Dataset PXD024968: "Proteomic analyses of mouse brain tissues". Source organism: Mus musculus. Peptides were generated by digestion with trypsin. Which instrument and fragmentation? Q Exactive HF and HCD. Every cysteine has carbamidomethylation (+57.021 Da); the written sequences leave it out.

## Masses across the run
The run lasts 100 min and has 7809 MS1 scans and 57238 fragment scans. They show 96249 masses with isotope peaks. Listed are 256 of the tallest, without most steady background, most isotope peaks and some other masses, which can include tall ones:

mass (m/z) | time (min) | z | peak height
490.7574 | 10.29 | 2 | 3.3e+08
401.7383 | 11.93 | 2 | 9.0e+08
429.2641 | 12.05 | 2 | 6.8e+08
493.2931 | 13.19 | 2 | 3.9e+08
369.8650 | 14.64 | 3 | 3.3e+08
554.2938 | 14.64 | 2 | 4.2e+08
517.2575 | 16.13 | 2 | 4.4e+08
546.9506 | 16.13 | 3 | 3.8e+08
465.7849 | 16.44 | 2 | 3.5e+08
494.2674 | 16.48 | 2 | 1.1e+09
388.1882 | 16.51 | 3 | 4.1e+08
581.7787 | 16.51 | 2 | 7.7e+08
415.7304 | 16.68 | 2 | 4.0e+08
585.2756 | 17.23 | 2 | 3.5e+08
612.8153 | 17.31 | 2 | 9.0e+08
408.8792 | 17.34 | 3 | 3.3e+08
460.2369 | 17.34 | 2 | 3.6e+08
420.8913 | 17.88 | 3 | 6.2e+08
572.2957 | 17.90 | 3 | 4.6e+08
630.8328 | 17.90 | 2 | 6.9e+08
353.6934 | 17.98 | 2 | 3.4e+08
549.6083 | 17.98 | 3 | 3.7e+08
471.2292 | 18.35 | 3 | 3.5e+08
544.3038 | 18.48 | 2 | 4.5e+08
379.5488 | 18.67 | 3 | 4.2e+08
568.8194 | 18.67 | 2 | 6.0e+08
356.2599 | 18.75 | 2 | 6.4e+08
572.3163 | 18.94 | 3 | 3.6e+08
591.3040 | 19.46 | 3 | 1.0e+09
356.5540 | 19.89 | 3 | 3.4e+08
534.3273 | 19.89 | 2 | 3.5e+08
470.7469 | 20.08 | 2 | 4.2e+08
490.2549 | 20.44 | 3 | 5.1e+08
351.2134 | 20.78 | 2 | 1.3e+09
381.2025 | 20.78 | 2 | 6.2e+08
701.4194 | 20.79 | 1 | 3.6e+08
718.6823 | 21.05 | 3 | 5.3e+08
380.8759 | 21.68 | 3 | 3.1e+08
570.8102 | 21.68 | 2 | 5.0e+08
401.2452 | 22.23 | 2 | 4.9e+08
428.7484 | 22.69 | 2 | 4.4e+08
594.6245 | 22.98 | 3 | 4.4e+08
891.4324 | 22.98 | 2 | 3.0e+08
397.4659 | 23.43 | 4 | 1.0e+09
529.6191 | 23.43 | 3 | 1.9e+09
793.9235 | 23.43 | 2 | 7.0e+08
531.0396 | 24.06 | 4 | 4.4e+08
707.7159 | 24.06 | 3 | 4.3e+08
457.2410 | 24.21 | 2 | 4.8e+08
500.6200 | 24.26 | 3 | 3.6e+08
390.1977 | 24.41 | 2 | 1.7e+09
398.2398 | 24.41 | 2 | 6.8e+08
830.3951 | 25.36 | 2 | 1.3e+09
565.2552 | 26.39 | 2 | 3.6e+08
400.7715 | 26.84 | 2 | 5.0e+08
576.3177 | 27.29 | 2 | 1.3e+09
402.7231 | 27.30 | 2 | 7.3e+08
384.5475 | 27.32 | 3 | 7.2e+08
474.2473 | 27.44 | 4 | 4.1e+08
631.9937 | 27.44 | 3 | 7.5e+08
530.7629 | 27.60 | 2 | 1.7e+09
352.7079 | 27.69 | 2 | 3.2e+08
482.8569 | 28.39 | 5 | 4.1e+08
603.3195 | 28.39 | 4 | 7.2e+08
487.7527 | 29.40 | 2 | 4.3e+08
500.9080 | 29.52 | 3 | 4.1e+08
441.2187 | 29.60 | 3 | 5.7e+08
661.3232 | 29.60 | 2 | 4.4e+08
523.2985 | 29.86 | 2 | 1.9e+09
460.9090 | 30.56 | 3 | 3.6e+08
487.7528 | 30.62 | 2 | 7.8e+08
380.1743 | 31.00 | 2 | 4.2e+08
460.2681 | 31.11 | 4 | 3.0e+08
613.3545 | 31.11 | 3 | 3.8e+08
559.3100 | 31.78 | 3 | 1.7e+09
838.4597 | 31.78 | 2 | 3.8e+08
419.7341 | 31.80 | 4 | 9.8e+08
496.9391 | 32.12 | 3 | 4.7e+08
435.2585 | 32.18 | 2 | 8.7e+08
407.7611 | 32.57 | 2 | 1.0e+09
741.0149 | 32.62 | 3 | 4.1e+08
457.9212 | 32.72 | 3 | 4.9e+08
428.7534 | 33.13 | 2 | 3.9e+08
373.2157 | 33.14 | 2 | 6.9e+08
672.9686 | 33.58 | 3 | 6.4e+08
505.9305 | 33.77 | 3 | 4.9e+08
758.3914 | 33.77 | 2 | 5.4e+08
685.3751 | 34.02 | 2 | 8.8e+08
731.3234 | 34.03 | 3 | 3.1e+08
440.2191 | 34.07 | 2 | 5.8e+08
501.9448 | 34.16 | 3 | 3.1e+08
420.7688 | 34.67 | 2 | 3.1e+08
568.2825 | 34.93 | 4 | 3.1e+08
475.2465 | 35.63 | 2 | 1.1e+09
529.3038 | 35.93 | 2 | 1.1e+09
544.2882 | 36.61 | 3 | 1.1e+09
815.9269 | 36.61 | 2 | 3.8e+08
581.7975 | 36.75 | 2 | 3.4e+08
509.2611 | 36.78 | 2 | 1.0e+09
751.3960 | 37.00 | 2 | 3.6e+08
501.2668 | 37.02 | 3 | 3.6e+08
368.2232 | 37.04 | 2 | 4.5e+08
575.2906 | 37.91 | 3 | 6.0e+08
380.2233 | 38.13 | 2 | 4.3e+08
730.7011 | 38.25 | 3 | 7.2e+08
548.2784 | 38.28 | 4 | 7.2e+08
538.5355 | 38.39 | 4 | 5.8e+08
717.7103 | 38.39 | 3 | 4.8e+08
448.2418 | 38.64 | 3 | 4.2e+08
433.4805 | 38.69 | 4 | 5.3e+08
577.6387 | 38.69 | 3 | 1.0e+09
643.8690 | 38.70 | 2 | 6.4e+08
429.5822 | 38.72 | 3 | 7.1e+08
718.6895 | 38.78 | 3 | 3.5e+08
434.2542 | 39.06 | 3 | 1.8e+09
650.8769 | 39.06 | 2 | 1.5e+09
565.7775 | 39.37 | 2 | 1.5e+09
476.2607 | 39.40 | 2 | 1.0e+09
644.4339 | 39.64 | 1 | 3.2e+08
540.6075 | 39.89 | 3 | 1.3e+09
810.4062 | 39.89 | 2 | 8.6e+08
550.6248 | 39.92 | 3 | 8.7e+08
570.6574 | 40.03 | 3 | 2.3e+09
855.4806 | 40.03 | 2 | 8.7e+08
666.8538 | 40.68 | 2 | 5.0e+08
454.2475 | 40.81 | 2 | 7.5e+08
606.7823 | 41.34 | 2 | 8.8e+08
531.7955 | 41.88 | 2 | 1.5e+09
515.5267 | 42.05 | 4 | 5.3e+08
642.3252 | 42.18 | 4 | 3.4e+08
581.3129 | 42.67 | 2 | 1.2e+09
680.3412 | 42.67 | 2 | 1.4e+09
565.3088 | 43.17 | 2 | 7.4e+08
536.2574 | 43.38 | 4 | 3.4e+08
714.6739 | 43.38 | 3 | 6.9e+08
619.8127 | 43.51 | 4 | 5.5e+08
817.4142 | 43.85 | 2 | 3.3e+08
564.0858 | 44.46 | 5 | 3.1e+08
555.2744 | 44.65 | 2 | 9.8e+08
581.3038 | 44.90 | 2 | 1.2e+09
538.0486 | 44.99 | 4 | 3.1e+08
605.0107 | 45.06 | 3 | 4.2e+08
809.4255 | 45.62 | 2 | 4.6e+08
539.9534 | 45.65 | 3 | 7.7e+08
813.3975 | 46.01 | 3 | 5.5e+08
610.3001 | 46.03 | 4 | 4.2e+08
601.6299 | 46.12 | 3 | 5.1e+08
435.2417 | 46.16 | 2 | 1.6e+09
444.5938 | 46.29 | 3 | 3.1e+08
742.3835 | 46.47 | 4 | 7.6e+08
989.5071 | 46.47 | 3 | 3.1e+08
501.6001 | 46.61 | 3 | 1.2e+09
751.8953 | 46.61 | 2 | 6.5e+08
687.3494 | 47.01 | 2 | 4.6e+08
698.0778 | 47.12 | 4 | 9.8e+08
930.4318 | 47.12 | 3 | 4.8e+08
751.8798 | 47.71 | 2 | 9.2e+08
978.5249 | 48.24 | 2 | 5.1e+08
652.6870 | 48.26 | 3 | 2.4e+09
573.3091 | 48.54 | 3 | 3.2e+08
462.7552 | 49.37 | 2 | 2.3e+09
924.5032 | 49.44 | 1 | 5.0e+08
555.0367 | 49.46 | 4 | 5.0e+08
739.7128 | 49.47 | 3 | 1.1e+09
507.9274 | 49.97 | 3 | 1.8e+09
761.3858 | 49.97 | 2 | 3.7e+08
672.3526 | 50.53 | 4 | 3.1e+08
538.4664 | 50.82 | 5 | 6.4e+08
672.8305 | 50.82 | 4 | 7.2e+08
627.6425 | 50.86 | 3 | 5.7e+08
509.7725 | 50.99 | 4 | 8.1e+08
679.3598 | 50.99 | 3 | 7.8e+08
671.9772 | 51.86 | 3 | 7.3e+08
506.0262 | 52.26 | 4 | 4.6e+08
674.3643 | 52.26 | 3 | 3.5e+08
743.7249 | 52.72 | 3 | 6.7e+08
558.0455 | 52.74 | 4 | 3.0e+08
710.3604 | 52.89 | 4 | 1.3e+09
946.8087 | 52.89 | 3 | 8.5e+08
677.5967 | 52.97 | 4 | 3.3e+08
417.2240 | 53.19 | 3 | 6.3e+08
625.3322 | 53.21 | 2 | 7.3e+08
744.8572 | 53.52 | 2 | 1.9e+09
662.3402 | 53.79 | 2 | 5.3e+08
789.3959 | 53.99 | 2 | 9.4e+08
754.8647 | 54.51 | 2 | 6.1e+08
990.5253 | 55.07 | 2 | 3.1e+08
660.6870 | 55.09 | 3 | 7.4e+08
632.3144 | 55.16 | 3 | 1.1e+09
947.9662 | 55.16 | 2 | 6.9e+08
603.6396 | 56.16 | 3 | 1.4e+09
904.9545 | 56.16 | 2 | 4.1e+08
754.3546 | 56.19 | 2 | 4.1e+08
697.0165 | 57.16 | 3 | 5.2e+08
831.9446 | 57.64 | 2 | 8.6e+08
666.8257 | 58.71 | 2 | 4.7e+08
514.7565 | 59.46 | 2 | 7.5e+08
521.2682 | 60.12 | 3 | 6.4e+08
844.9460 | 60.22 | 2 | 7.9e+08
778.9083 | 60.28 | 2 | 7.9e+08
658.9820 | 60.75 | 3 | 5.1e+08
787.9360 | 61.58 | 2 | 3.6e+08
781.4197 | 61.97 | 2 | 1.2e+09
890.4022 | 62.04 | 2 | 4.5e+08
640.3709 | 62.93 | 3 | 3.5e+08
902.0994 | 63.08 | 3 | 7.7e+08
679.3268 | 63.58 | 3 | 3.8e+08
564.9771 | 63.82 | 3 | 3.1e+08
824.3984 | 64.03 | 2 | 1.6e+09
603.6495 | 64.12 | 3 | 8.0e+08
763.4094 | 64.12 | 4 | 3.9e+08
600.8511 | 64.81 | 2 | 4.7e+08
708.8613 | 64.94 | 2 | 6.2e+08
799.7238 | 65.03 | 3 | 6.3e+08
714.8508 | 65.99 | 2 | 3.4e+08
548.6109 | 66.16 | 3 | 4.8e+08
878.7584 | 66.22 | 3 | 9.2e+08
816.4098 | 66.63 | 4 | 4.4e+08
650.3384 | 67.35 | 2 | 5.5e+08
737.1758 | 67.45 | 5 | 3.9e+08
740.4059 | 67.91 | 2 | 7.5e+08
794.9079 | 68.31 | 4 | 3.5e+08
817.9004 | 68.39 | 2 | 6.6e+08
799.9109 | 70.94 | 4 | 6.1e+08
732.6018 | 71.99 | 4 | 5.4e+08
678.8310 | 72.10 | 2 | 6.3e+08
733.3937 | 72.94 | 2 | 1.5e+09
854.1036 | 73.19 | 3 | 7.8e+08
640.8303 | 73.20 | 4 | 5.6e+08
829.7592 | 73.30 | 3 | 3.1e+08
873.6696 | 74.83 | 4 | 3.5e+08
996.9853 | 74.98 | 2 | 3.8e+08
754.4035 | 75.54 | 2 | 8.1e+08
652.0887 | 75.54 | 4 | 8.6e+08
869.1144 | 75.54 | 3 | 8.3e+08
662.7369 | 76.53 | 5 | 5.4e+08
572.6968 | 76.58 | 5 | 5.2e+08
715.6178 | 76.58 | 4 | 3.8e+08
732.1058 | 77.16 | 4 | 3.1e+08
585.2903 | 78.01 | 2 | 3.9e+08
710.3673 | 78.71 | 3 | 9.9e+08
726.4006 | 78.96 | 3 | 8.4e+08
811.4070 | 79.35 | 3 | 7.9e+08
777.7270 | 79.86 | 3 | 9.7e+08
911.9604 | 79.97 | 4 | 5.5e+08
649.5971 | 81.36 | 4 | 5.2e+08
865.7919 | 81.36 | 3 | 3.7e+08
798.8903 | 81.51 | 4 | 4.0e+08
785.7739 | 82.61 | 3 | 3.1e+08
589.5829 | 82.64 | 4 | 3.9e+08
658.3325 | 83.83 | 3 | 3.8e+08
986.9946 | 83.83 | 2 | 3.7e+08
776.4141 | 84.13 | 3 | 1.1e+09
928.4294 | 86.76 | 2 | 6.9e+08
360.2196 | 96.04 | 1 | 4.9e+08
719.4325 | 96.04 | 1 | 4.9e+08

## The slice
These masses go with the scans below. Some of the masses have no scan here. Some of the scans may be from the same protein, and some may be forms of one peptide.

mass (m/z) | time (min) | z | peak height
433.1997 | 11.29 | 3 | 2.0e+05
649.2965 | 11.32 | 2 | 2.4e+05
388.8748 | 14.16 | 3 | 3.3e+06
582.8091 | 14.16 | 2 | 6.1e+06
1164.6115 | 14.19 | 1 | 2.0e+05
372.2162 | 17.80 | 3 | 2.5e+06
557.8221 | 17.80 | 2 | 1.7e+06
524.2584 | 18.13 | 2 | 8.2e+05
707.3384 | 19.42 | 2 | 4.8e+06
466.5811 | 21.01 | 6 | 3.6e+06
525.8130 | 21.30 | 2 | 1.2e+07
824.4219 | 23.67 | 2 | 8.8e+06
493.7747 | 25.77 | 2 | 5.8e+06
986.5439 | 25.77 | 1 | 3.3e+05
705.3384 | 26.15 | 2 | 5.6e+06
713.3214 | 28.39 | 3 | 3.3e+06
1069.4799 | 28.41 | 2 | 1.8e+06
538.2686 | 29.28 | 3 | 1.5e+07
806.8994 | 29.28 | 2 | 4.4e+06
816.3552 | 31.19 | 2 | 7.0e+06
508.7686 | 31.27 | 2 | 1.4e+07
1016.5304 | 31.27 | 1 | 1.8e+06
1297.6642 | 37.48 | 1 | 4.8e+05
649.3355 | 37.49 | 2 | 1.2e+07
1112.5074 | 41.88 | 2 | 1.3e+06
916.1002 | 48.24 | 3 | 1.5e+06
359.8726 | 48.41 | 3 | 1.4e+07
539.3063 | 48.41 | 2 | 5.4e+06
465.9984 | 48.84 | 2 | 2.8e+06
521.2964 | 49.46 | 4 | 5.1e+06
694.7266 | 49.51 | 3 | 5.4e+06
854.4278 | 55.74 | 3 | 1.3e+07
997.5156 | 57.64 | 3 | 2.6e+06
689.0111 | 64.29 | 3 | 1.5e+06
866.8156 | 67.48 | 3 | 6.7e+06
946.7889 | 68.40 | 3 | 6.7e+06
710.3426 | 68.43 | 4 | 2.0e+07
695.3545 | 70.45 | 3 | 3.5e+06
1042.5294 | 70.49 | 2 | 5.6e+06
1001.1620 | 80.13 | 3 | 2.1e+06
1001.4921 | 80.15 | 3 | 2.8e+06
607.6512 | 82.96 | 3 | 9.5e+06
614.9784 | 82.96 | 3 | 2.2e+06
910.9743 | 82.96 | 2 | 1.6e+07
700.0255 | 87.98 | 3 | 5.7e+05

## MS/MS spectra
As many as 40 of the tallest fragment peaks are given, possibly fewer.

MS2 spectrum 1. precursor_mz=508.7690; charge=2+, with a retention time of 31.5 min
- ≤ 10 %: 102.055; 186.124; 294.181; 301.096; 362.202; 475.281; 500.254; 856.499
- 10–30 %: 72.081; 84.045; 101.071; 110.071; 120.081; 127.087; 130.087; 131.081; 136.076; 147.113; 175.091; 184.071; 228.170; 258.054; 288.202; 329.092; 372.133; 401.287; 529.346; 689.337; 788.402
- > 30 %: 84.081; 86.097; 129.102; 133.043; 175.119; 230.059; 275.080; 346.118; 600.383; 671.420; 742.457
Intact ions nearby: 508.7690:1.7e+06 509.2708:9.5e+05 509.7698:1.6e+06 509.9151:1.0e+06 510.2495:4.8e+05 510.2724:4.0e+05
Top hit: CNAAAQLIR
Confidence: 99%
Source protein: Titin (Ttn, A2ASS6)
Ions assigned:
y1	175.119
y2	288.202
y3	401.287
y4	529.346
y5	600.383
y6	671.420
y7	742.457
y8	856.499
b2	275.080
b3	346.118
b2-NH3	258.054
b3-NH3	329.092
a1	133.043
parent-NH3++	500.254
immonium Q-NH3	84.045
immonium L/I	86.097
immonium Q	101.071

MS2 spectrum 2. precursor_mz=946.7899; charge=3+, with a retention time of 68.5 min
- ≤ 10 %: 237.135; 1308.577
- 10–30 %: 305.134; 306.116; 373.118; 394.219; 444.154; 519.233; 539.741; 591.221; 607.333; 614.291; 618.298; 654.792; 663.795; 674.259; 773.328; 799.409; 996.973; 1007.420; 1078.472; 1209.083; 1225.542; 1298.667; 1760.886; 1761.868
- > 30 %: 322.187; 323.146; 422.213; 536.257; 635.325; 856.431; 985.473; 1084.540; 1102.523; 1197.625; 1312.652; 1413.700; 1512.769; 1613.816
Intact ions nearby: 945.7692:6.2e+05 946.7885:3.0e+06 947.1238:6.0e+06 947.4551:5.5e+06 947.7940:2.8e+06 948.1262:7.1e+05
Top hit: ANHVNVPDCAFTVTDLVEGGKYEFR
Confidence: 99%
Source protein: Titin (Ttn, A2ASS6)
Ions assigned:
y2	322.187
y4	614.291
y6	799.409
y7	856.431
y8	985.473
y9	1084.540
y10	1197.625
y11	1312.652
y12	1413.700
y13	1512.769
y14	1613.816
y15	1760.886
y19++	1102.523
y21++	1209.083
b3	323.146
b4	422.213
b5	536.257
b6	635.325
b10	1078.472
b10++	539.741
b11	1225.542
b12++	663.795
b3-H2O	305.134
b3-NH3	306.116
b5-NH3	519.233
b6-NH3	618.298
b12-H2O	1308.577
b12-H2O++	654.792
a4	394.219
a6	607.333
internal HV	237.135
internal PDC	373.118
internal PDCA	444.154
internal PDCAF	591.221

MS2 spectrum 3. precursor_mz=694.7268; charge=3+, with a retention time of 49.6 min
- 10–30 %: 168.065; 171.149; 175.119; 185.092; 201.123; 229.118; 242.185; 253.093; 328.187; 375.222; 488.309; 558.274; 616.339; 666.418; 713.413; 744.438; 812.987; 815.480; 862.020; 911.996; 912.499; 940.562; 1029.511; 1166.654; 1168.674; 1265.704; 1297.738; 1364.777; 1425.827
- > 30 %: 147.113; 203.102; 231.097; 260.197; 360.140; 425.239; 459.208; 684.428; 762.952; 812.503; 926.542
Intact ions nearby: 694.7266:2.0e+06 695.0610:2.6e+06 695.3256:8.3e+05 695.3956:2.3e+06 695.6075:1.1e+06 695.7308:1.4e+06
Top hit: TEEVVVKEDLQKPVLDLK
Confidence: 99%
Source protein: Titin (Ttn, A2ASS6)
Ions assigned:
y1	147.113
y2	260.197
y3	375.222
y4	488.309
y6	684.428
y11	1297.738
y12	1425.827
y12++	713.413
y13++	762.952
y15++	862.020
y16++	926.542
b2	231.097
b3	360.140
b4	459.208
b5	558.274
b9	1029.511
b16++	911.996
y2-H2O	242.185
y6-H2O	666.418
a2	203.102
internal EV-CO	201.123
internal EV	229.118
internal EVV	328.187
internal PVLD	425.239
b16++ 13C	912.499

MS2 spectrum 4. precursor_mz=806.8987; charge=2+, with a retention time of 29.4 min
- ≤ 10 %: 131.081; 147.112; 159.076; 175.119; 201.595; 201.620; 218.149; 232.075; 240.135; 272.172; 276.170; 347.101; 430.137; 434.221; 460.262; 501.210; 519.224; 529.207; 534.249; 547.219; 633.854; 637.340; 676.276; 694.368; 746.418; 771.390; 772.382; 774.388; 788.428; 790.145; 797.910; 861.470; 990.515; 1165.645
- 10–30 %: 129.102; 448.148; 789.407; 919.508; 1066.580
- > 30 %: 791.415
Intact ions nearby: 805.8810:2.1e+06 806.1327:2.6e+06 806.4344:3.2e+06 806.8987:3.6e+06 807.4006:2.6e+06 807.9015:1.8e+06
Top hit: ACDTVFKPGPPGNPR
Confidence: 99%
Source protein: Titin (Ttn, A2ASS6)
Ions assigned:
y1	175.119
y2	272.172
y6	637.340
y7	694.368
y8	791.415
y9	919.508
y9++	460.262
y10	1066.580
y11	1165.645
y12++	633.854
y14++	771.390
b2	232.075
b3	347.101
b4	448.148
b5	547.219
y8-NH3	774.388
b4-H2O	430.137
b5-H2O	529.207
b6-H2O	676.276
a5	519.224
internal FK	276.170

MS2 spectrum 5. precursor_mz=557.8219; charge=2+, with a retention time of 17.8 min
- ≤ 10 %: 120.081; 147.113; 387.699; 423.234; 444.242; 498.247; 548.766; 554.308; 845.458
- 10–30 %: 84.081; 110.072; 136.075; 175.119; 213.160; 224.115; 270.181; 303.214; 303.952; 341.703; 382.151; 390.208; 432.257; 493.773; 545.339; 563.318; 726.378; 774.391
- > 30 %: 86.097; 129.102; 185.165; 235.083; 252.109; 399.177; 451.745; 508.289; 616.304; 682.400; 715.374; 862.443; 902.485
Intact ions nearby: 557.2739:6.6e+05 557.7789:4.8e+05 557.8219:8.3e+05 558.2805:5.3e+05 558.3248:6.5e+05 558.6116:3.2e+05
Top hit: VIGYHLERK
Confidence: 99%
Source protein: Titin (Ttn, A2ASS6)
Ions assigned:
y1	147.113
y2	303.214
y3	432.257
y4	545.339
y5	682.400
y5++	341.703
y6	845.458
y6++	423.234
y7	902.485
y7++	451.745
y8++	508.289
b2	213.160
b3	270.181
y1-H2O	129.102
a2	185.165
immonium K-NH3	84.081
immonium L/I	86.097
immonium H	110.072
immonium Y	136.075

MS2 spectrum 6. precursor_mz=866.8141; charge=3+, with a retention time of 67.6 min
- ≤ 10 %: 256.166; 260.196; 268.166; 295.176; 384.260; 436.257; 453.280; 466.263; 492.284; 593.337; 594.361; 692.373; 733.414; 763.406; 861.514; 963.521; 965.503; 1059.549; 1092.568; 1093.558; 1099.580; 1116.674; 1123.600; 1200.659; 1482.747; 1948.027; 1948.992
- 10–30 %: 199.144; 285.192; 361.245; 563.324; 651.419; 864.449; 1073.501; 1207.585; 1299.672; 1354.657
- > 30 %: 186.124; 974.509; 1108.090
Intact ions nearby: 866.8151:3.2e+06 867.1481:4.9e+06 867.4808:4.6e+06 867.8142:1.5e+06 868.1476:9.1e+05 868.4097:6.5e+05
Top hit: VVGKPGIPTGPIKFDEVTAEAMTLK
Confidence: 99%
Source protein: Titin (Ttn, A2ASS6)
Ions assigned:
y2	260.196
y3	361.245
y4	492.284
y5	563.324
y6	692.373
y7	763.406
y8	864.449
y9	963.521
y10	1092.568
y11	1207.585
y12	1354.657
y13	1482.747
y18	1948.027
y18++	974.509
y20++	1059.549
y21++	1108.090
y23++	1200.659
b2	199.144
b3	256.166
b4	384.260
b7	651.419
b12	1116.674
y18-H2O++	965.503
y21-NH3++	1099.580
internal GK	186.124
internal PGI	268.166
internal VGK	285.192
internal PGIPT	466.263
internal PTGPIK	594.361

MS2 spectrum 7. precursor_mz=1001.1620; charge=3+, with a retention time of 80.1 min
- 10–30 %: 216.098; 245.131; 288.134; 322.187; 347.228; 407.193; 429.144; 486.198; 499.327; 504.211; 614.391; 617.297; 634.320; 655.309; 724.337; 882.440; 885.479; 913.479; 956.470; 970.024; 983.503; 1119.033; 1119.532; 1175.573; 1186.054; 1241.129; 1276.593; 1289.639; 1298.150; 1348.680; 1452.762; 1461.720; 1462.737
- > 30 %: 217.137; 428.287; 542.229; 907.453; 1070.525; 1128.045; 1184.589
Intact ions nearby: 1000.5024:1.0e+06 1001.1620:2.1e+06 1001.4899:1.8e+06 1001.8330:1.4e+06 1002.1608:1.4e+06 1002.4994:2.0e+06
Top hit: ASFTNIIDTQFEVTGLLEDHRYEFR
Confidence: 90%
Source protein: Titin (Ttn, A2ASS6)
Ions assigned:
y2	322.187
y6	907.453
y14++	882.440
y17++	1070.525
y18++	1128.045
y19++	1184.589
y20++	1241.129
y21++	1298.150
y22++	1348.680
b4	407.193
b6	634.320
y18-H2O++	1119.033
y18-NH3++	1119.532
y19-H2O++	1175.573
y21-NH3++	1289.639
b3-H2O	288.134
b5-NH3	504.211
b6-NH3	617.297
internal TN	216.098

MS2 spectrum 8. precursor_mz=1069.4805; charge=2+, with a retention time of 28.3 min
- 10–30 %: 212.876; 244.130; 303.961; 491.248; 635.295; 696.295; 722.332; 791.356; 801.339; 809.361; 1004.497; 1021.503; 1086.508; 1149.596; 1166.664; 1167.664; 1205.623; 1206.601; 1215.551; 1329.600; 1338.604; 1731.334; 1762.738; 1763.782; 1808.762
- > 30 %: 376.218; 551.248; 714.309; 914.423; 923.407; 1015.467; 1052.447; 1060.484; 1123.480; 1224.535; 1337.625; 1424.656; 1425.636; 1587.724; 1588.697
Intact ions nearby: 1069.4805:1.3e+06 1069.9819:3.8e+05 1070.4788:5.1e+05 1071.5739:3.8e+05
Top hit: KDSGYYSLTAENSSGSDTQK
Confidence: 99%
Source protein: Titin (Ttn, A2ASS6)
Ions assigned:
y3	376.218
y4	491.248
y6	635.295
y7	722.332
y8	809.361
y9	923.407
y10	1052.447
y11	1123.480
y12	1224.535
y13	1337.625
y14	1424.656
y15	1587.724
b2	244.130
b5	551.248
b6	714.309
b7	801.339
b8	914.423
b9	1015.467
b10	1086.508
b11	1215.551
b12	1329.600
b17	1762.738
y8-H2O	791.356
b6-H2O	696.295
parent-H2O++	1060.484

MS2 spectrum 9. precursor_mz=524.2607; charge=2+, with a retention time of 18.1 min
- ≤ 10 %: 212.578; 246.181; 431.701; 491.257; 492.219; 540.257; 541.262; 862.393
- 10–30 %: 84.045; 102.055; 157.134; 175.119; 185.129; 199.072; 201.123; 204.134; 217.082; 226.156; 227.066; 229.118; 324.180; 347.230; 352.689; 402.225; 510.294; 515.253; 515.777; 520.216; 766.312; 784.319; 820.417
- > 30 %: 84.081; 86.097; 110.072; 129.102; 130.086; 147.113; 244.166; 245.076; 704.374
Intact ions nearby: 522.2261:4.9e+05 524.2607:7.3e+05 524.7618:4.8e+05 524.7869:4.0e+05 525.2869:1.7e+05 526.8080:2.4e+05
Top hit: EDVGHYTVK
Confidence: 99%
Source protein: Titin (Ttn, A2ASS6)
Ions assigned:
y1	147.113
y2	246.181
y3	347.230
y4	510.294
y5++	324.180
y6	704.374
y6++	352.689
y7++	402.225
b2	245.076
y1-H2O	129.102
y1-NH3	130.086
b2-H2O	227.066
b5-H2O	520.216
b7-H2O	784.319
a1	102.055
a2	217.082
parent-H2O++	515.253
internal TV	201.123
immonium E-H2O	84.045
immonium K-NH3	84.081
immonium H	110.072

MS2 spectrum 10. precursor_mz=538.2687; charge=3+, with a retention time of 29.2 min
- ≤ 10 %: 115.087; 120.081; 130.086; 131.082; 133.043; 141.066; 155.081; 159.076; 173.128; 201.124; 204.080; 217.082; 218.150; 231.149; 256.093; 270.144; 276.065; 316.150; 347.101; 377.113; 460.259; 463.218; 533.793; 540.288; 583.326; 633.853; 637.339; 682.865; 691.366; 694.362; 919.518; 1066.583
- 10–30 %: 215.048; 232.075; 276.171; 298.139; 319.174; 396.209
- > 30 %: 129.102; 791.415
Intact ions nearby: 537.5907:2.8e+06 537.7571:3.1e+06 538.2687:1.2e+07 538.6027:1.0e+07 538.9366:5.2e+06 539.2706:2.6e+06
Same neutral mass as scan 4, at another charge and at about the same time. Shared peaks include scan 4's b3, y6, y7, y8, y9, y9++, y10 and y12++.
Top hit: ACDTVFKPGPPGNPR
Confidence: 99%
Source protein: Titin (Ttn, A2ASS6)
Ions assigned:
y5	540.288
y6	637.339
y6++	319.174
y7	694.362
y8	791.415
y8++	396.209
y9	919.518
y9++	460.259
y10	1066.583
y10++	533.793
y11++	583.326
y12++	633.853
y13++	691.366
b2	232.075
b3	347.101
a2	204.080
internal PG	155.081
internal TV-CO	173.128
internal TV	201.124
internal DT	217.082
internal CD	276.065
internal FK	276.171
internal DTV-H2O	298.139
internal DTV	316.150
internal CDT	377.113
internal DTVF	463.218
immonium F	120.081
immonium C(cam)	133.043

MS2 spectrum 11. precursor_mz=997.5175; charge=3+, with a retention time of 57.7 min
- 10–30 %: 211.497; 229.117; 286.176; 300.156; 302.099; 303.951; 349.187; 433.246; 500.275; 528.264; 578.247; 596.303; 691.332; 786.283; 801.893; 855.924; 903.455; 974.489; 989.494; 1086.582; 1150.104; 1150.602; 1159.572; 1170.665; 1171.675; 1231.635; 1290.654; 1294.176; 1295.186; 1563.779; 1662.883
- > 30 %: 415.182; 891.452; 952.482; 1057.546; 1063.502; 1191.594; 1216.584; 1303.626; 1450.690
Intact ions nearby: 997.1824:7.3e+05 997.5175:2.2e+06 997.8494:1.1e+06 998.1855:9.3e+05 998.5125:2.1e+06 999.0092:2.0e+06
Top hit: IDADIYGKPIPTTQWVKGDQELSSTAR via the M+1 peak
Confidence: 90%
Source protein: Titin (Ttn, A2ASS6)
Ions assigned:
y8	891.452
y10	1063.502
y11	1191.594
y11++	596.303
y12	1290.654
y17++	952.482
y19++	1057.546
y21++	1150.104
y22++	1231.635
b2	229.117
b3	300.156
b4	415.182
b5	528.264
b6	691.332
b10	1086.582
internal DAD	302.099
internal YGK	349.187
y21++ 13C	1150.602

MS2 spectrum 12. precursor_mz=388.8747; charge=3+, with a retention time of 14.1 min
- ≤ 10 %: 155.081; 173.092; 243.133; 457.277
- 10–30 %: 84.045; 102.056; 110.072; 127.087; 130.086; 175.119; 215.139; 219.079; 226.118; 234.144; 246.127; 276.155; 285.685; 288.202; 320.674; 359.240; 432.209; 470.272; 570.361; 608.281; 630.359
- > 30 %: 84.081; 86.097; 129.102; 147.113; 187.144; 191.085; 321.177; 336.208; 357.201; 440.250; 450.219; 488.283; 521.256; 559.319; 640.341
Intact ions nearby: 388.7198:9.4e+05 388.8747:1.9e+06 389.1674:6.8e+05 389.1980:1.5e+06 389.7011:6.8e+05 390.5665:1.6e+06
Top hit: VKIDTSAESSK
Confidence: 99%
Source protein: Titin (Ttn, A2ASS6)
Ions assigned:
y1	147.113
y2	234.144
y3	321.177
y4	450.219
y5	521.256
y1-H2O	129.102
y1-NH3	130.086
y4-H2O	432.209
immonium E-H2O	84.045
immonium K-NH3	84.081
immonium L/I	86.097
immonium E	102.056
Probably mixed in: M[Oxidation]AAEALR [z=2] - y1 175.119, b2 219.079, y2 288.202, y3 359.240, y4 488.283, y5 559.319, y6 630.359

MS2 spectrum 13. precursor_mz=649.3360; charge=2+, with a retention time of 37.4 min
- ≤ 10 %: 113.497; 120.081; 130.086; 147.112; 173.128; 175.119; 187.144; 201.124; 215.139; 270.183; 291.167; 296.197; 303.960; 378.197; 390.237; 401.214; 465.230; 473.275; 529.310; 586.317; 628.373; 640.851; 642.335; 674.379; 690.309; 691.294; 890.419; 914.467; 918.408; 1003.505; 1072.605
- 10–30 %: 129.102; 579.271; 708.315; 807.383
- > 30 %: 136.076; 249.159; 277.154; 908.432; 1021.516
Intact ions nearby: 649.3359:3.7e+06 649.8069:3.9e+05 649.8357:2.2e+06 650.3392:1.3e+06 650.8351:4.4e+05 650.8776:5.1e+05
Top hit: YILTVENSSGSK
Confidence: 99%
Source protein: Titin (Ttn, A2ASS6)
Ions assigned:
y1	147.112
y3	291.167
y4	378.197
y5	465.230
y6	579.271
y7	708.315
y8	807.383
y9	908.432
y10	1021.516
b2	277.154
b3	390.237
y1-H2O	129.102
y1-NH3	130.086
y7-H2O	690.309
y7-NH3	691.294
y9-H2O	890.419
y10-H2O	1003.505
b4-H2O	473.275
a2	249.159
internal TV-CO	173.128
internal LT-CO	187.144
internal TV	201.124
internal LT	215.139
immonium Y	136.076

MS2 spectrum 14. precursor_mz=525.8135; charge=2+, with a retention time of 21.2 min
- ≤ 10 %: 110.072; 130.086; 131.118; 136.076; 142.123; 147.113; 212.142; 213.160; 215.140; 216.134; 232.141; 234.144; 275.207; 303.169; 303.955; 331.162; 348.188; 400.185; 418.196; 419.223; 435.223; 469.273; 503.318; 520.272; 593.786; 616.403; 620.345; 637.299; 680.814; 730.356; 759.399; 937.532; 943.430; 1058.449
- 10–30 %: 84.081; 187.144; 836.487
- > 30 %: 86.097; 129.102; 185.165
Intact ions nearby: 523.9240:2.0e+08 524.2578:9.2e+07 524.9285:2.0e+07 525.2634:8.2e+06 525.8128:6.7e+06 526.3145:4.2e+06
Top hit: ITGYIVEKK
Confidence: 99%
Source protein: Titin (Ttn, A2ASS6)
Ions assigned:
y1	147.113
y2	275.207
y4	503.318
y5	616.403
y7	836.487
y8	937.532
y8++	469.273
b2	215.140
b4	435.223
y1-H2O	129.102
y1-NH3	130.086
a2	187.144
internal IV-CO	185.165
internal IV	213.160
immonium K-NH3	84.081
immonium L/I	86.097
immonium Y	136.076

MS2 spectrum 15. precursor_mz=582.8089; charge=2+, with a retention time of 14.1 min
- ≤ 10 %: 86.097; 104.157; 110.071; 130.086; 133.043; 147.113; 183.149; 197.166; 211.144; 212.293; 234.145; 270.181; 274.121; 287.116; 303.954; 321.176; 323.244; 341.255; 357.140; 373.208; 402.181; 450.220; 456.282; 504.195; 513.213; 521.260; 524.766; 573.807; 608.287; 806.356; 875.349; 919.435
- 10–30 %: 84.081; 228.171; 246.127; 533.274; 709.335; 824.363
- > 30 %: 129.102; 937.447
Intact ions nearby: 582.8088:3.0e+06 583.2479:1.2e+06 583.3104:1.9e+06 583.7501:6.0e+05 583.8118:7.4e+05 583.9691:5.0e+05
The same neutral mass as scan 12, at another charge and at about the same time. Recurring here: that scan's y1, y2, y3, y4 and y5.
Top hit: VKIDTSAESSK
Confidence: 99%
Source protein: Titin (Ttn, A2ASS6)
Ions assigned:
y1	147.113
y2	234.145
y3	321.176
y4	450.220
y5	521.260
y6	608.287
y7	709.335
y8	824.363
y9	937.447
y10++	533.274
b2	228.171
b3	341.255
b4	456.282
y1-H2O	129.102
y1-NH3	130.086
y8-H2O	806.356
y9-H2O	919.435
y10-NH3++	524.766
b2-NH3	211.144
b3-H2O	323.244
parent-H2O++	573.807
immonium K-NH3	84.081
immonium L/I	86.097

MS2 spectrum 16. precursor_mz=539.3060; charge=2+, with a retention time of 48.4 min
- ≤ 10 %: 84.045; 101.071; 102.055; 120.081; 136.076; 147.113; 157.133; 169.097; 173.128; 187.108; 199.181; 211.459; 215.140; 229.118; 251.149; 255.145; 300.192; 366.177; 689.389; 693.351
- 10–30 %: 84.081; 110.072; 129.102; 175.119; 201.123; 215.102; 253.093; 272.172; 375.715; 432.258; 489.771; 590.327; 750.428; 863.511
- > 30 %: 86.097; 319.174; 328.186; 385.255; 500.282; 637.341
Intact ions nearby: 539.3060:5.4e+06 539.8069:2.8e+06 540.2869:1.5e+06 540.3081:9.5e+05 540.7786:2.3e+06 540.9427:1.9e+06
Top hit: VDLIHDLPR
Confidence: 99%
Source protein: Titin (Ttn, A2ASS6)
Ions assigned:
y1	175.119
y2	272.172
y3	385.255
y4	500.282
y5	637.341
y5++	319.174
y6	750.428
y6++	375.715
y7	863.511
y7++	432.258
y8++	489.771
b2	215.102
b3	328.186
b6	693.351
y2-NH3	255.145
a2	187.108
a3	300.192
internal DL-CO	201.123
internal DL	229.118
internal IH	251.149
internal HD	253.093
internal IHD	366.177
immonium L/I	86.097
immonium H	110.072

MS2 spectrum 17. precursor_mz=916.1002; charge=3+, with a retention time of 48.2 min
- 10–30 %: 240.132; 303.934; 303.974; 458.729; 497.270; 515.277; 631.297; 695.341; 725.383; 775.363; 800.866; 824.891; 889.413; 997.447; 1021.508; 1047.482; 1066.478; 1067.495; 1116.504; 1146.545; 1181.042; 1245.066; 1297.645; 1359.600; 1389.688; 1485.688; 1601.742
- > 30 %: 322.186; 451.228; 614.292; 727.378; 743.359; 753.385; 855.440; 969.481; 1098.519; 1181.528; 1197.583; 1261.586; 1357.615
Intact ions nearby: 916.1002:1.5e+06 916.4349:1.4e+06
Top hit: GSIKETHYMVDKCVENQIYEFR
Confidence: 99%
Source protein: Titin (Ttn, A2ASS6)
Ions assigned:
y2	322.186
y3	451.228
y4	614.292
y5	727.378
y6	855.440
y7	969.481
y8	1098.519
y9	1197.583
y10	1357.615
y11	1485.688
y11++	743.359
y12++	800.866
y15++	997.447
y17++	1116.504
y18++	1181.042
y19++	1245.066
b5	515.277
b7	753.385
b8++	458.729
b9	1047.482
b10	1146.545
b11	1261.586
b11++	631.297
b12	1389.688
b12++	695.341
b13++	775.363
b14++	824.891
b15++	889.413
b3-H2O	240.132
b5-H2O	497.270

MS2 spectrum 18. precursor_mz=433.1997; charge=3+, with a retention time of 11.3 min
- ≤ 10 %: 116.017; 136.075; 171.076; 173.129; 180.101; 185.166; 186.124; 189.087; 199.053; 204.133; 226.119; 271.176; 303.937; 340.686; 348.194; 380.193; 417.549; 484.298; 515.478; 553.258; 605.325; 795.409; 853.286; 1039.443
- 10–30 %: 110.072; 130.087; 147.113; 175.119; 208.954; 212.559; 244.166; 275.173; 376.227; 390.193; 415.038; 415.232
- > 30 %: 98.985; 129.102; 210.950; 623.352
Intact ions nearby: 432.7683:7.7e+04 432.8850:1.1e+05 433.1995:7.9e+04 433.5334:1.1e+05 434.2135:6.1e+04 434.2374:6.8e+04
Top hit: CENVNKYDAGK
Confidence: 99%
Source protein: Titin (Ttn, A2ASS6)
Ions assigned:
y1	147.113
y2	204.133
y3	275.173
y4	390.193
y5	553.258
y7	795.409
y1-H2O	129.102
y1-NH3	130.087
y2-H2O	186.124
immonium Y	136.075

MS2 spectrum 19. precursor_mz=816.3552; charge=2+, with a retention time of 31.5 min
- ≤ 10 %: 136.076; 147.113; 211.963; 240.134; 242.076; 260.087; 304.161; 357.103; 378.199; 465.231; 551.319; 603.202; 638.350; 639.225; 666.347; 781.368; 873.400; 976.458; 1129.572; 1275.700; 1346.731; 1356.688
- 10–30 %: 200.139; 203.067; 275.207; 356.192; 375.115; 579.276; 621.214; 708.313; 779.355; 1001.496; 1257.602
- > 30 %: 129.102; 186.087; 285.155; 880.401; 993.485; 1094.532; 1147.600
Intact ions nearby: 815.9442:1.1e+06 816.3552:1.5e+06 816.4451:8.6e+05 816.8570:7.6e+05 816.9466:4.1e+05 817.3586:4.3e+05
Top hit: DSGDYTITAENSSGSK
Confidence: 99%
Source protein: Titin (Ttn, A2ASS6)
Ions assigned:
y1	147.113
y4	378.199
y5	465.231
y6	579.276
y7	708.313
y8	779.355
y9	880.401
y10	993.485
y11	1094.532
y12	1257.602
b2	203.067
b3	260.087
b4	375.115
b6	639.225
y1-H2O	129.102
y10-NH3	976.458
b3-H2O	242.076
b4-H2O	357.103
b6-H2O	621.214
immonium Y	136.076
Probably mixed in: ANVAKPGLVDDFEKK [z=2] - b2 186.087, y2 275.207, b3 285.155, b4 356.192, y4 551.319, y5 666.347, y6 781.368, y10 1147.600, y11 1275.700, y12 1346.731, b13 1356.688

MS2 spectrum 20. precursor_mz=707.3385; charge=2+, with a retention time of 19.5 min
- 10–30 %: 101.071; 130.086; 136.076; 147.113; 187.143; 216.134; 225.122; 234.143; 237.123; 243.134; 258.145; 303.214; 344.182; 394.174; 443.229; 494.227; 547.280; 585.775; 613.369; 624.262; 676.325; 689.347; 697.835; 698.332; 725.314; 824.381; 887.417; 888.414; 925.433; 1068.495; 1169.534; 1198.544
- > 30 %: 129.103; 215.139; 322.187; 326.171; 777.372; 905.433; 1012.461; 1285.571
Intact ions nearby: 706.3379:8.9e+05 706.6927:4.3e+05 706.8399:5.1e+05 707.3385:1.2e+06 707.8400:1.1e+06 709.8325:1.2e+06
Top hit: KSWSTVTTECSK
Confidence: 99%
Source protein: Titin (Ttn, A2ASS6)
Ions assigned:
y1	147.113
y2	234.143
y3	394.174
y5	624.262
y6	725.314
y7	824.381
y8	925.433
y9	1012.461
y10	1198.544
y11	1285.571
b2	216.134
y1-H2O	129.103
y1-NH3	130.086
parent-H2O++	698.332
Probably mixed in: ELTYQTEEDRK [z=2] - b2 243.134, y2 303.214, b3 344.182, y4 547.280, y5 676.325, y6 777.372, y7 905.433, y8 1068.495

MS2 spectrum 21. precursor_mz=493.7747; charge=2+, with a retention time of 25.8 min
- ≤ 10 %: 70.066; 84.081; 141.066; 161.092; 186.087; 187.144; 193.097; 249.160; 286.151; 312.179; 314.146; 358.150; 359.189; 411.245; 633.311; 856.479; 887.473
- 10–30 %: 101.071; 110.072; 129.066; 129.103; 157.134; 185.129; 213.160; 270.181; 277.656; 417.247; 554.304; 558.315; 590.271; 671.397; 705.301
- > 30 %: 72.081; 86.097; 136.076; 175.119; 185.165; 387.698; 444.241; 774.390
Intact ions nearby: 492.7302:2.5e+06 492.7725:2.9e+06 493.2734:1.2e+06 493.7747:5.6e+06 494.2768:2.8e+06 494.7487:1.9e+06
Against scan 5, this peptide measures about 128.09 Da lighter. The peaks in common include that scan's b2 and b3. Moved by the same mass, divided by the ion's charge: that scan's y2 to 175.119 (y1 here), y4 to 417.247 (y3 here), y5 to 554.304 (y4 here), y5++ to 277.656 (y4++ here), y6++ to 359.189 (y5++ here).
Top hit: VIGYHLER
Confidence: 99%
Source protein: Titin (Ttn, A2ASS6)
Ions assigned:
y1	175.119
y3	417.247
y4	554.304
y4++	277.656
y5++	359.189
y6	774.390
y6++	387.698
y7	887.473
y7++	444.241
b2	213.160
b3	270.181
y2-H2O	286.151
a2	185.165
internal GYH	358.150
immonium V	72.081
immonium L/I	86.097
immonium H	110.072
immonium Y	136.076

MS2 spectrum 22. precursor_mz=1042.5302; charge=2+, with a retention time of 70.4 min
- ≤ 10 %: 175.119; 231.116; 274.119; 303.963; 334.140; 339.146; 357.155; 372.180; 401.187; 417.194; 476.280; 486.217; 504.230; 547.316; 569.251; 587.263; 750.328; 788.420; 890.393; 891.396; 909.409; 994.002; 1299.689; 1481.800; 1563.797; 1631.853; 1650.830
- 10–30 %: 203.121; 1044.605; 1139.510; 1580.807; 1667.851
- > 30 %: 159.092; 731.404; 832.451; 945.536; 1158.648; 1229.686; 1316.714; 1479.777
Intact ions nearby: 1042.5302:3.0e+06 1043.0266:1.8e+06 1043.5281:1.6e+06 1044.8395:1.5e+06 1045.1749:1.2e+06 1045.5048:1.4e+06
Top hit: MVWSTYSANVLTPSATVTR
Confidence: 99%
Source protein: Titin (Ttn, A2ASS6)
Ions assigned:
y1	175.119
y4	476.280
y5	547.316
y7	731.404
y8	832.451
y9	945.536
y10	1044.605
y11	1158.648
y12	1229.686
y13	1316.714
y14	1479.777
y15	1580.807
y16	1667.851
b2	231.116
b3	417.194
b4	504.230
b10	1139.510
y13-NH3	1299.689
y15-NH3	1563.797
y16-NH3	1650.830
b4-H2O	486.217
b5-H2O	587.263
b6-H2O	750.328
a2	203.121
internal WS	274.119
immonium W	159.092

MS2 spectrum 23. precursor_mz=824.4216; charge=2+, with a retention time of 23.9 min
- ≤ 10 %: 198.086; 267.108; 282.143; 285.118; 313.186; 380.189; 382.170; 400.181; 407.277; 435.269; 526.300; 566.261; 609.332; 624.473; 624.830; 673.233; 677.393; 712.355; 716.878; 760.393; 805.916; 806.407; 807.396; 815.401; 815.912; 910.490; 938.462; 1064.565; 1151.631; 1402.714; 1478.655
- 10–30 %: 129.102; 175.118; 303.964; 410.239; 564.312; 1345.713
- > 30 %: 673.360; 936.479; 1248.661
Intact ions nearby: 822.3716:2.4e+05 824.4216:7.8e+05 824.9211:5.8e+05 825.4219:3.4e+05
Top hit: AGSSPPSKPTEYVTAR
Confidence: 99%
Source protein: Titin (Ttn, A2ASS6)
Ions assigned:
y1	175.118
y5	609.332
y8	936.479
y9	1064.565
y11	1248.661
y11++	624.830
y12	1345.713
y12++	673.360
y13++	716.878
y14++	760.393
b5	400.181
b8	712.355
b3-H2O	198.086
b4-H2O	285.118
b5-H2O	382.170
b7-H2O	566.261
parent-H2O++	815.401
parent-NH3++	815.912
internal SPP	282.143
internal PSK	313.186
internal PPSK	410.239

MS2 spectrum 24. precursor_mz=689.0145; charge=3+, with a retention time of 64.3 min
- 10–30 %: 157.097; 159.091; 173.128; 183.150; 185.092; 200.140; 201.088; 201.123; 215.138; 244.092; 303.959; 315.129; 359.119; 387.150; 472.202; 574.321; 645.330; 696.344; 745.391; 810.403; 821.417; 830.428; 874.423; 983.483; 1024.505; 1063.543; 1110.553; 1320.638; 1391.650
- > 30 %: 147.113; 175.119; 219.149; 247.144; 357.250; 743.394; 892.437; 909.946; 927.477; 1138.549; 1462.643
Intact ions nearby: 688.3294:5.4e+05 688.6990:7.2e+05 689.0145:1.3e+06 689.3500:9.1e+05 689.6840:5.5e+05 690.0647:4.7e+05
Top hit: not identified

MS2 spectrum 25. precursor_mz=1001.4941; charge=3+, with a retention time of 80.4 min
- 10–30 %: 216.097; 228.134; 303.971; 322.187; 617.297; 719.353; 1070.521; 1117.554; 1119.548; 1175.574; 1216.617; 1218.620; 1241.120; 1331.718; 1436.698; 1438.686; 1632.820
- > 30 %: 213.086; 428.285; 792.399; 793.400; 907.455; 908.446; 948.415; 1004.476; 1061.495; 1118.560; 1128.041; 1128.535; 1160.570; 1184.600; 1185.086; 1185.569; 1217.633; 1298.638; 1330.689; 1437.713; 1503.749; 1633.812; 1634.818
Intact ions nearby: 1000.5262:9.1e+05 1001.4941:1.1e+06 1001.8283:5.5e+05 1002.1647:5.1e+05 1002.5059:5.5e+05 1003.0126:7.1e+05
Top hit: ASFTN[Deamidated]IIDTQFEVTGLLEDHRYEFR
Confidence: 25%
Competing matches: ASFTNIIDTQFEVTGLLEDHRYEFR via the M+1 peak (prob. 10%)
Source protein: Titin (Ttn, A2ASS6), if the peptide is right
Ions assigned, taking the likeliest candidate:
y2	322.187
y6	907.455
y13	1634.818
y17++	1070.521
y18++	1128.041
y19++	1184.600
y20++	1241.120
y21++	1298.638
y7-H2O	1004.476
y19-H2O++	1175.574
b6-H2O	617.297
y18++ 13C	1128.535

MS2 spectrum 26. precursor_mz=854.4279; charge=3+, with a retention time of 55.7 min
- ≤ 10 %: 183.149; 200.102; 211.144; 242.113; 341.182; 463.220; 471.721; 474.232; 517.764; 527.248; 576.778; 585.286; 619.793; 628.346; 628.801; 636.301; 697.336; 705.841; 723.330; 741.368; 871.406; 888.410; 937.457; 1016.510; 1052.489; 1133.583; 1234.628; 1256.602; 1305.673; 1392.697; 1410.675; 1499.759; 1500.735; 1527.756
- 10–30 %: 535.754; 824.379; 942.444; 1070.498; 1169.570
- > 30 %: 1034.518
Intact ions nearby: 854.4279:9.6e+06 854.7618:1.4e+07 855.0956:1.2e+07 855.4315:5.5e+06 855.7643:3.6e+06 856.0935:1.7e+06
Top hit: ETSRPNWAQVSATVPITSCTVEK
Confidence: 99%
Source protein: Titin (Ttn, A2ASS6)
Ions assigned:
y5	636.301
y6	723.330
y7	824.379
y8	937.457
y9	1034.518
y9++	517.764
y10	1133.583
y11	1234.628
y12	1305.673
y13	1392.697
b4	474.232
b7	871.406
b8	942.444
b8++	471.721
b9	1070.498
b9++	535.754
b10	1169.570
b10++	585.286
b11	1256.602
b11++	628.801
b14	1527.756
y9-H2O	1016.510
b9-H2O	1052.489
b9-NH3++	527.248
b10-NH3++	576.778
b11-H2O++	619.793
b13-H2O	1410.675
b13-H2O++	705.841
a14	1499.759
internal PI-CO	183.149
internal AQ	200.102
internal PI	211.144

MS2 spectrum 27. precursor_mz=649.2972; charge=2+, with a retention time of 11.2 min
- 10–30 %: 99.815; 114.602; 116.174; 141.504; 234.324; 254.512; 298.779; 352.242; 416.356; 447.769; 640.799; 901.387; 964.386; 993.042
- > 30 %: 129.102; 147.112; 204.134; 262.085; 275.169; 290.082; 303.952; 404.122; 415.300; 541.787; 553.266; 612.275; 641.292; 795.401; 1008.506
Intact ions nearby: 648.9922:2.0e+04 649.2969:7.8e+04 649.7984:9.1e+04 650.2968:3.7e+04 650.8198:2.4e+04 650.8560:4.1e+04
Same neutral mass as scan 18, at another charge and at about the same time. The peaks in common include that scan's y1, y2, y3, y5 and y7.
Top hit: CENVNKYDAGK
Confidence: 99%
Source protein: Titin (Ttn, A2ASS6)
Ions assigned:
y1	147.112
y2	204.134
y3	275.169
y5	553.266
y7	795.401
y9	1008.506
b2	290.082
b3	404.122
y1-H2O	129.102
a2	262.085

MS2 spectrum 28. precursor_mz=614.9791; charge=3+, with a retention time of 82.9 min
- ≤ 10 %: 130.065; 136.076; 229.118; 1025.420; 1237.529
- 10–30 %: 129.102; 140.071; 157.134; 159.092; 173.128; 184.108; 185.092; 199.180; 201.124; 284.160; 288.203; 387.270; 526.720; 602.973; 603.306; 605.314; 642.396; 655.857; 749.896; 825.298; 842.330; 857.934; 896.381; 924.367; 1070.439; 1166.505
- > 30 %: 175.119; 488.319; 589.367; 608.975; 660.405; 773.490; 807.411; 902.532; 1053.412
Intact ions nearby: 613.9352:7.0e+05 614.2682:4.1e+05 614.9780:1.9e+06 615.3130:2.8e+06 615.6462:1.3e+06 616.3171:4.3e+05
Top hit: unassigned

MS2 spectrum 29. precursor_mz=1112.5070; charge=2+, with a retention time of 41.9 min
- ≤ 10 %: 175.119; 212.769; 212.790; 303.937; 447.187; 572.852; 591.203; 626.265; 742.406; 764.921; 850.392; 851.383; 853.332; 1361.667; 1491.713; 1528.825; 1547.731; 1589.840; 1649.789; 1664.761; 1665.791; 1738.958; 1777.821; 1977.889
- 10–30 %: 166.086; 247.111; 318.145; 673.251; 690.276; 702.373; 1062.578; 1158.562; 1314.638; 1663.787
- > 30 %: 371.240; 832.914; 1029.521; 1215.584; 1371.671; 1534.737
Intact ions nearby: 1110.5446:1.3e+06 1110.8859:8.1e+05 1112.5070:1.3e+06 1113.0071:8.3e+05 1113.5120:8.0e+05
Top hit: VM[Oxidation]AENEYGVGEPTETTEPVR
Confidence: 99%
Source protein: Titin (Ttn, A2ASS6)
Ions assigned:
y1	175.119
y3	371.240
y6	702.373
y9	1029.521
y10	1158.562
y11	1215.584
y13	1371.671
y14	1534.737
y15	1663.787
y16	1777.821
y18	1977.889
b2	247.111
b3	318.145
b4	447.187
b6	690.276
b7	853.332
b6-NH3	673.251

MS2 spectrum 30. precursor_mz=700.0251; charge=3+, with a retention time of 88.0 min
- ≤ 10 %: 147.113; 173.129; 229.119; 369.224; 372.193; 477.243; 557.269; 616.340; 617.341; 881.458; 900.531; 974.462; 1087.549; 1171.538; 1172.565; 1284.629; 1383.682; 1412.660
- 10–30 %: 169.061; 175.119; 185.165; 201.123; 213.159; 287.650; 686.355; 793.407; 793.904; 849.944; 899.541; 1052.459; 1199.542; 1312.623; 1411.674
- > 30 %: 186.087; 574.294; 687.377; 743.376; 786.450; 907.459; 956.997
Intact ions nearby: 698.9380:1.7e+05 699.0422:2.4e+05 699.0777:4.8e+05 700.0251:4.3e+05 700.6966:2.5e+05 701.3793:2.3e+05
Top hit: GQVDLVDTMAFLVIPNSTR plus a sodium ion in place of a proton (+21.982 Da), site not determined
Confidence: 90%
Source protein: Titin (Ttn, A2ASS6)
Ions assigned:
y1	175.119
y4	477.243
y5	574.294
y5++	287.650
y6	687.377
y7	786.450
y8	899.541
y14++	793.407
y15++	849.944
y16++	907.459
y17++	956.997
b2	186.087
b10	1052.459
b11	1199.542
b12	1312.623
b13	1411.674
y5-NH3	557.269
y11-NH3++	616.340
b2-NH3	169.061
a11	1171.538
a12	1284.629
internal LV-CO	185.165
internal DL-CO	201.123
internal LV	213.159
internal DL	229.119
y14++ 13C	793.904

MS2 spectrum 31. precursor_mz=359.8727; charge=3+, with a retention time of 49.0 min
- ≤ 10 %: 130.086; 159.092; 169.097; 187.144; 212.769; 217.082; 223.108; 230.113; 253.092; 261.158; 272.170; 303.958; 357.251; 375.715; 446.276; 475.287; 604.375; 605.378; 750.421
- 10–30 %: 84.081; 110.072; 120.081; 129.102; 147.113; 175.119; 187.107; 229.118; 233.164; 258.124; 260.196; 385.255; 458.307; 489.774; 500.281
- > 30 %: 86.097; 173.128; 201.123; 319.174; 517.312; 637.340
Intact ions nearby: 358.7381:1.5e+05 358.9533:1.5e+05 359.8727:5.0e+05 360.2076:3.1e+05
Same neutral mass as scan 16, in a different charge state. The peaks in common include scan 16's y2, y3, y4, y5, y5++, y6, y6++ and y8++.
Top hit: VDLIHDLPR
Confidence: 99%
Source protein: Titin (Ttn, A2ASS6)
Ions assigned:
y1	175.119
y2	272.170
y3	385.255
y4	500.281
y5	637.340
y5++	319.174
y6	750.421
y6++	375.715
y8++	489.774
a2	187.107
internal DL-CO	201.123
internal DL	229.118
internal HD	253.092
immonium L/I	86.097
immonium H	110.072

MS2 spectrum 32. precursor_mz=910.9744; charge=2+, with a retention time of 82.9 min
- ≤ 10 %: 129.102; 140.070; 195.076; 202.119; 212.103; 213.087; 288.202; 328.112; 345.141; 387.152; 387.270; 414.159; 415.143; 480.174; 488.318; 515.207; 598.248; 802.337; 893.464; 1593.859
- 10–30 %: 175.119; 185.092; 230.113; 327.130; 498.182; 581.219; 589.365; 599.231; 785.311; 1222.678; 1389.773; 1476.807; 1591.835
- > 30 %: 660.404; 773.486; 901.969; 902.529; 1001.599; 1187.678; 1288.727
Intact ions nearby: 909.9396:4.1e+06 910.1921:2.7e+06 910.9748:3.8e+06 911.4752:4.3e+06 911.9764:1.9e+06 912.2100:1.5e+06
Top hit: QTDSTTWVELATTVIR
Confidence: 99%
Source protein: Titin (Ttn, A2ASS6)
Ions assigned:
y1	175.119
y2	288.202
y3	387.270
y4	488.318
y5	589.365
y6	660.404
y7	773.486
y8	902.529
y9	1001.599
y10	1187.678
y11	1288.727
y12	1389.773
y13	1476.807
y14	1591.835
b2	230.113
b3	345.141
b2-H2O	212.103
b2-NH3	213.087
b3-H2O	327.130
b3-NH3	328.112
b4-H2O	414.159
b4-NH3	415.143
b5-H2O	515.207
b7-H2O	802.337
a2	202.119
parent-H2O++	901.969

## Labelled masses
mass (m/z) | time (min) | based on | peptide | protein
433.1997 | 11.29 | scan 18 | CENVNKYDAGK | Ttn
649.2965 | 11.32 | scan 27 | CENVNKYDAGK | Ttn
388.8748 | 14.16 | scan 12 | VKIDTSAESSK | Ttn
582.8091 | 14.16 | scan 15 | VKIDTSAESSK | Ttn
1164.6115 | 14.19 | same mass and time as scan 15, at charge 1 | VKIDTSAESSK | Ttn
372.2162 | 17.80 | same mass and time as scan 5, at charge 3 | VIGYHLERK | Ttn
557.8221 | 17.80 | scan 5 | VIGYHLERK | Ttn
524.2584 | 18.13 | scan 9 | EDVGHYTVK | Ttn
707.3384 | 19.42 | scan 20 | KSWSTVTTECSK | Ttn
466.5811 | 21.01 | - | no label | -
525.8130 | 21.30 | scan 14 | ITGYIVEKK | Ttn
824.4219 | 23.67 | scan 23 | AGSSPPSKPTEYVTAR | Ttn
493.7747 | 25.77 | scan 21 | VIGYHLER | Ttn
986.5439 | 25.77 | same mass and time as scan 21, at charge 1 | VIGYHLER | Ttn
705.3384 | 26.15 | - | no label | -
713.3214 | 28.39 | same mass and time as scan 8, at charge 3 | KDSGYYSLTAENSSGSDTQK | Ttn
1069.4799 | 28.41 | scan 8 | KDSGYYSLTAENSSGSDTQK | Ttn
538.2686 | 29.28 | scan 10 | ACDTVFKPGPPGNPR | Ttn
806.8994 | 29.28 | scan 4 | ACDTVFKPGPPGNPR | Ttn
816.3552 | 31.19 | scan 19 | DSGDYTITAENSSGSK | Ttn
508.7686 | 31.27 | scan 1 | CNAAAQLIR | Ttn
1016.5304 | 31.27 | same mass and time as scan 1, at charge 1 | CNAAAQLIR | Ttn
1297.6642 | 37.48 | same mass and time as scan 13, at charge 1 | YILTVENSSGSK | Ttn
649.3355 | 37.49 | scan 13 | YILTVENSSGSK | Ttn
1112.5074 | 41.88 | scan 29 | VM[Oxidation]AENEYGVGEPTETTEPVR | Ttn
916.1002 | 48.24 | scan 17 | GSIKETHYMVDKCVENQIYEFR | Ttn
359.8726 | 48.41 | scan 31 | VDLIHDLPR | Ttn
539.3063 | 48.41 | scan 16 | VDLIHDLPR | Ttn
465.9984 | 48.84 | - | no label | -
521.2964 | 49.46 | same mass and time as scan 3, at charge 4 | TEEVVVKEDLQKPVLDLK | Ttn
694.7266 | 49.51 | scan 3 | TEEVVVKEDLQKPVLDLK | Ttn
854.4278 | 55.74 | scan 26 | ETSRPNWAQVSATVPITSCTVEK | Ttn
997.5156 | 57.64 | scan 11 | IDADIYGKPIPTTQWVKGDQELSSTAR via the M+1 peak | Ttn
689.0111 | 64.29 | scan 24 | no label | -
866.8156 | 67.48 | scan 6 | VVGKPGIPTGPIKFDEVTAEAMTLK | Ttn
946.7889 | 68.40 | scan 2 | ANHVNVPDCAFTVTDLVEGGKYEFR | Ttn
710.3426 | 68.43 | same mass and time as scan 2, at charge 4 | ANHVNVPDCAFTVTDLVEGGKYEFR | Ttn
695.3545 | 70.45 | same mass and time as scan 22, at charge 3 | MVWSTYSANVLTPSATVTR | Ttn
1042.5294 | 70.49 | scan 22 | MVWSTYSANVLTPSATVTR | Ttn
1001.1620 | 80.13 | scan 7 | ASFTNIIDTQFEVTGLLEDHRYEFR | Ttn
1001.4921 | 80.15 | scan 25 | ASFTN[Deamidated]IIDTQFEVTGLLEDHRYEFR (only a guess) | Ttn, if the peptide is right
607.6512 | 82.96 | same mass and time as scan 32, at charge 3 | QTDSTTWVELATTVIR | Ttn
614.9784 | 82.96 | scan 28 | no label | -
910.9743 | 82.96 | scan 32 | QTDSTTWVELATTVIR | Ttn
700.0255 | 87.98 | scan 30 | GQVDLVDTMAFLVIPNSTR with a sodium ion in place of a proton (+21.982 Da) (unlocalised) | Ttn

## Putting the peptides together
- Scans 1, 2, 3, 4, 5, 6, 7, 8, 9, 10, 11, 12, 13, 14, 15, 16, 17, 18, 19, 20, 21, 22, 23, 26, 27, 29, 30, 31 and 32: 25 peptides of Titin (Ttn, A2ASS6). These scans cover residues 19744-19752, 19942-19963, 19978-19995, 20039-20049, 20130-20148, 20340-20348, 20441-20459, 20753-20772, 20961-20976, 21151-21166, 21218-21240, 21542-21552, 21620-21631, 21861-21885, 22112-22136, 22730-22749, 22989-23004, 23538-23552, 23718-23729, 24002-24010, 24161-24169, 24259-24267, 24277-24301 and 24352-24378 of its 35213 residues. Scan 25 may belong here too.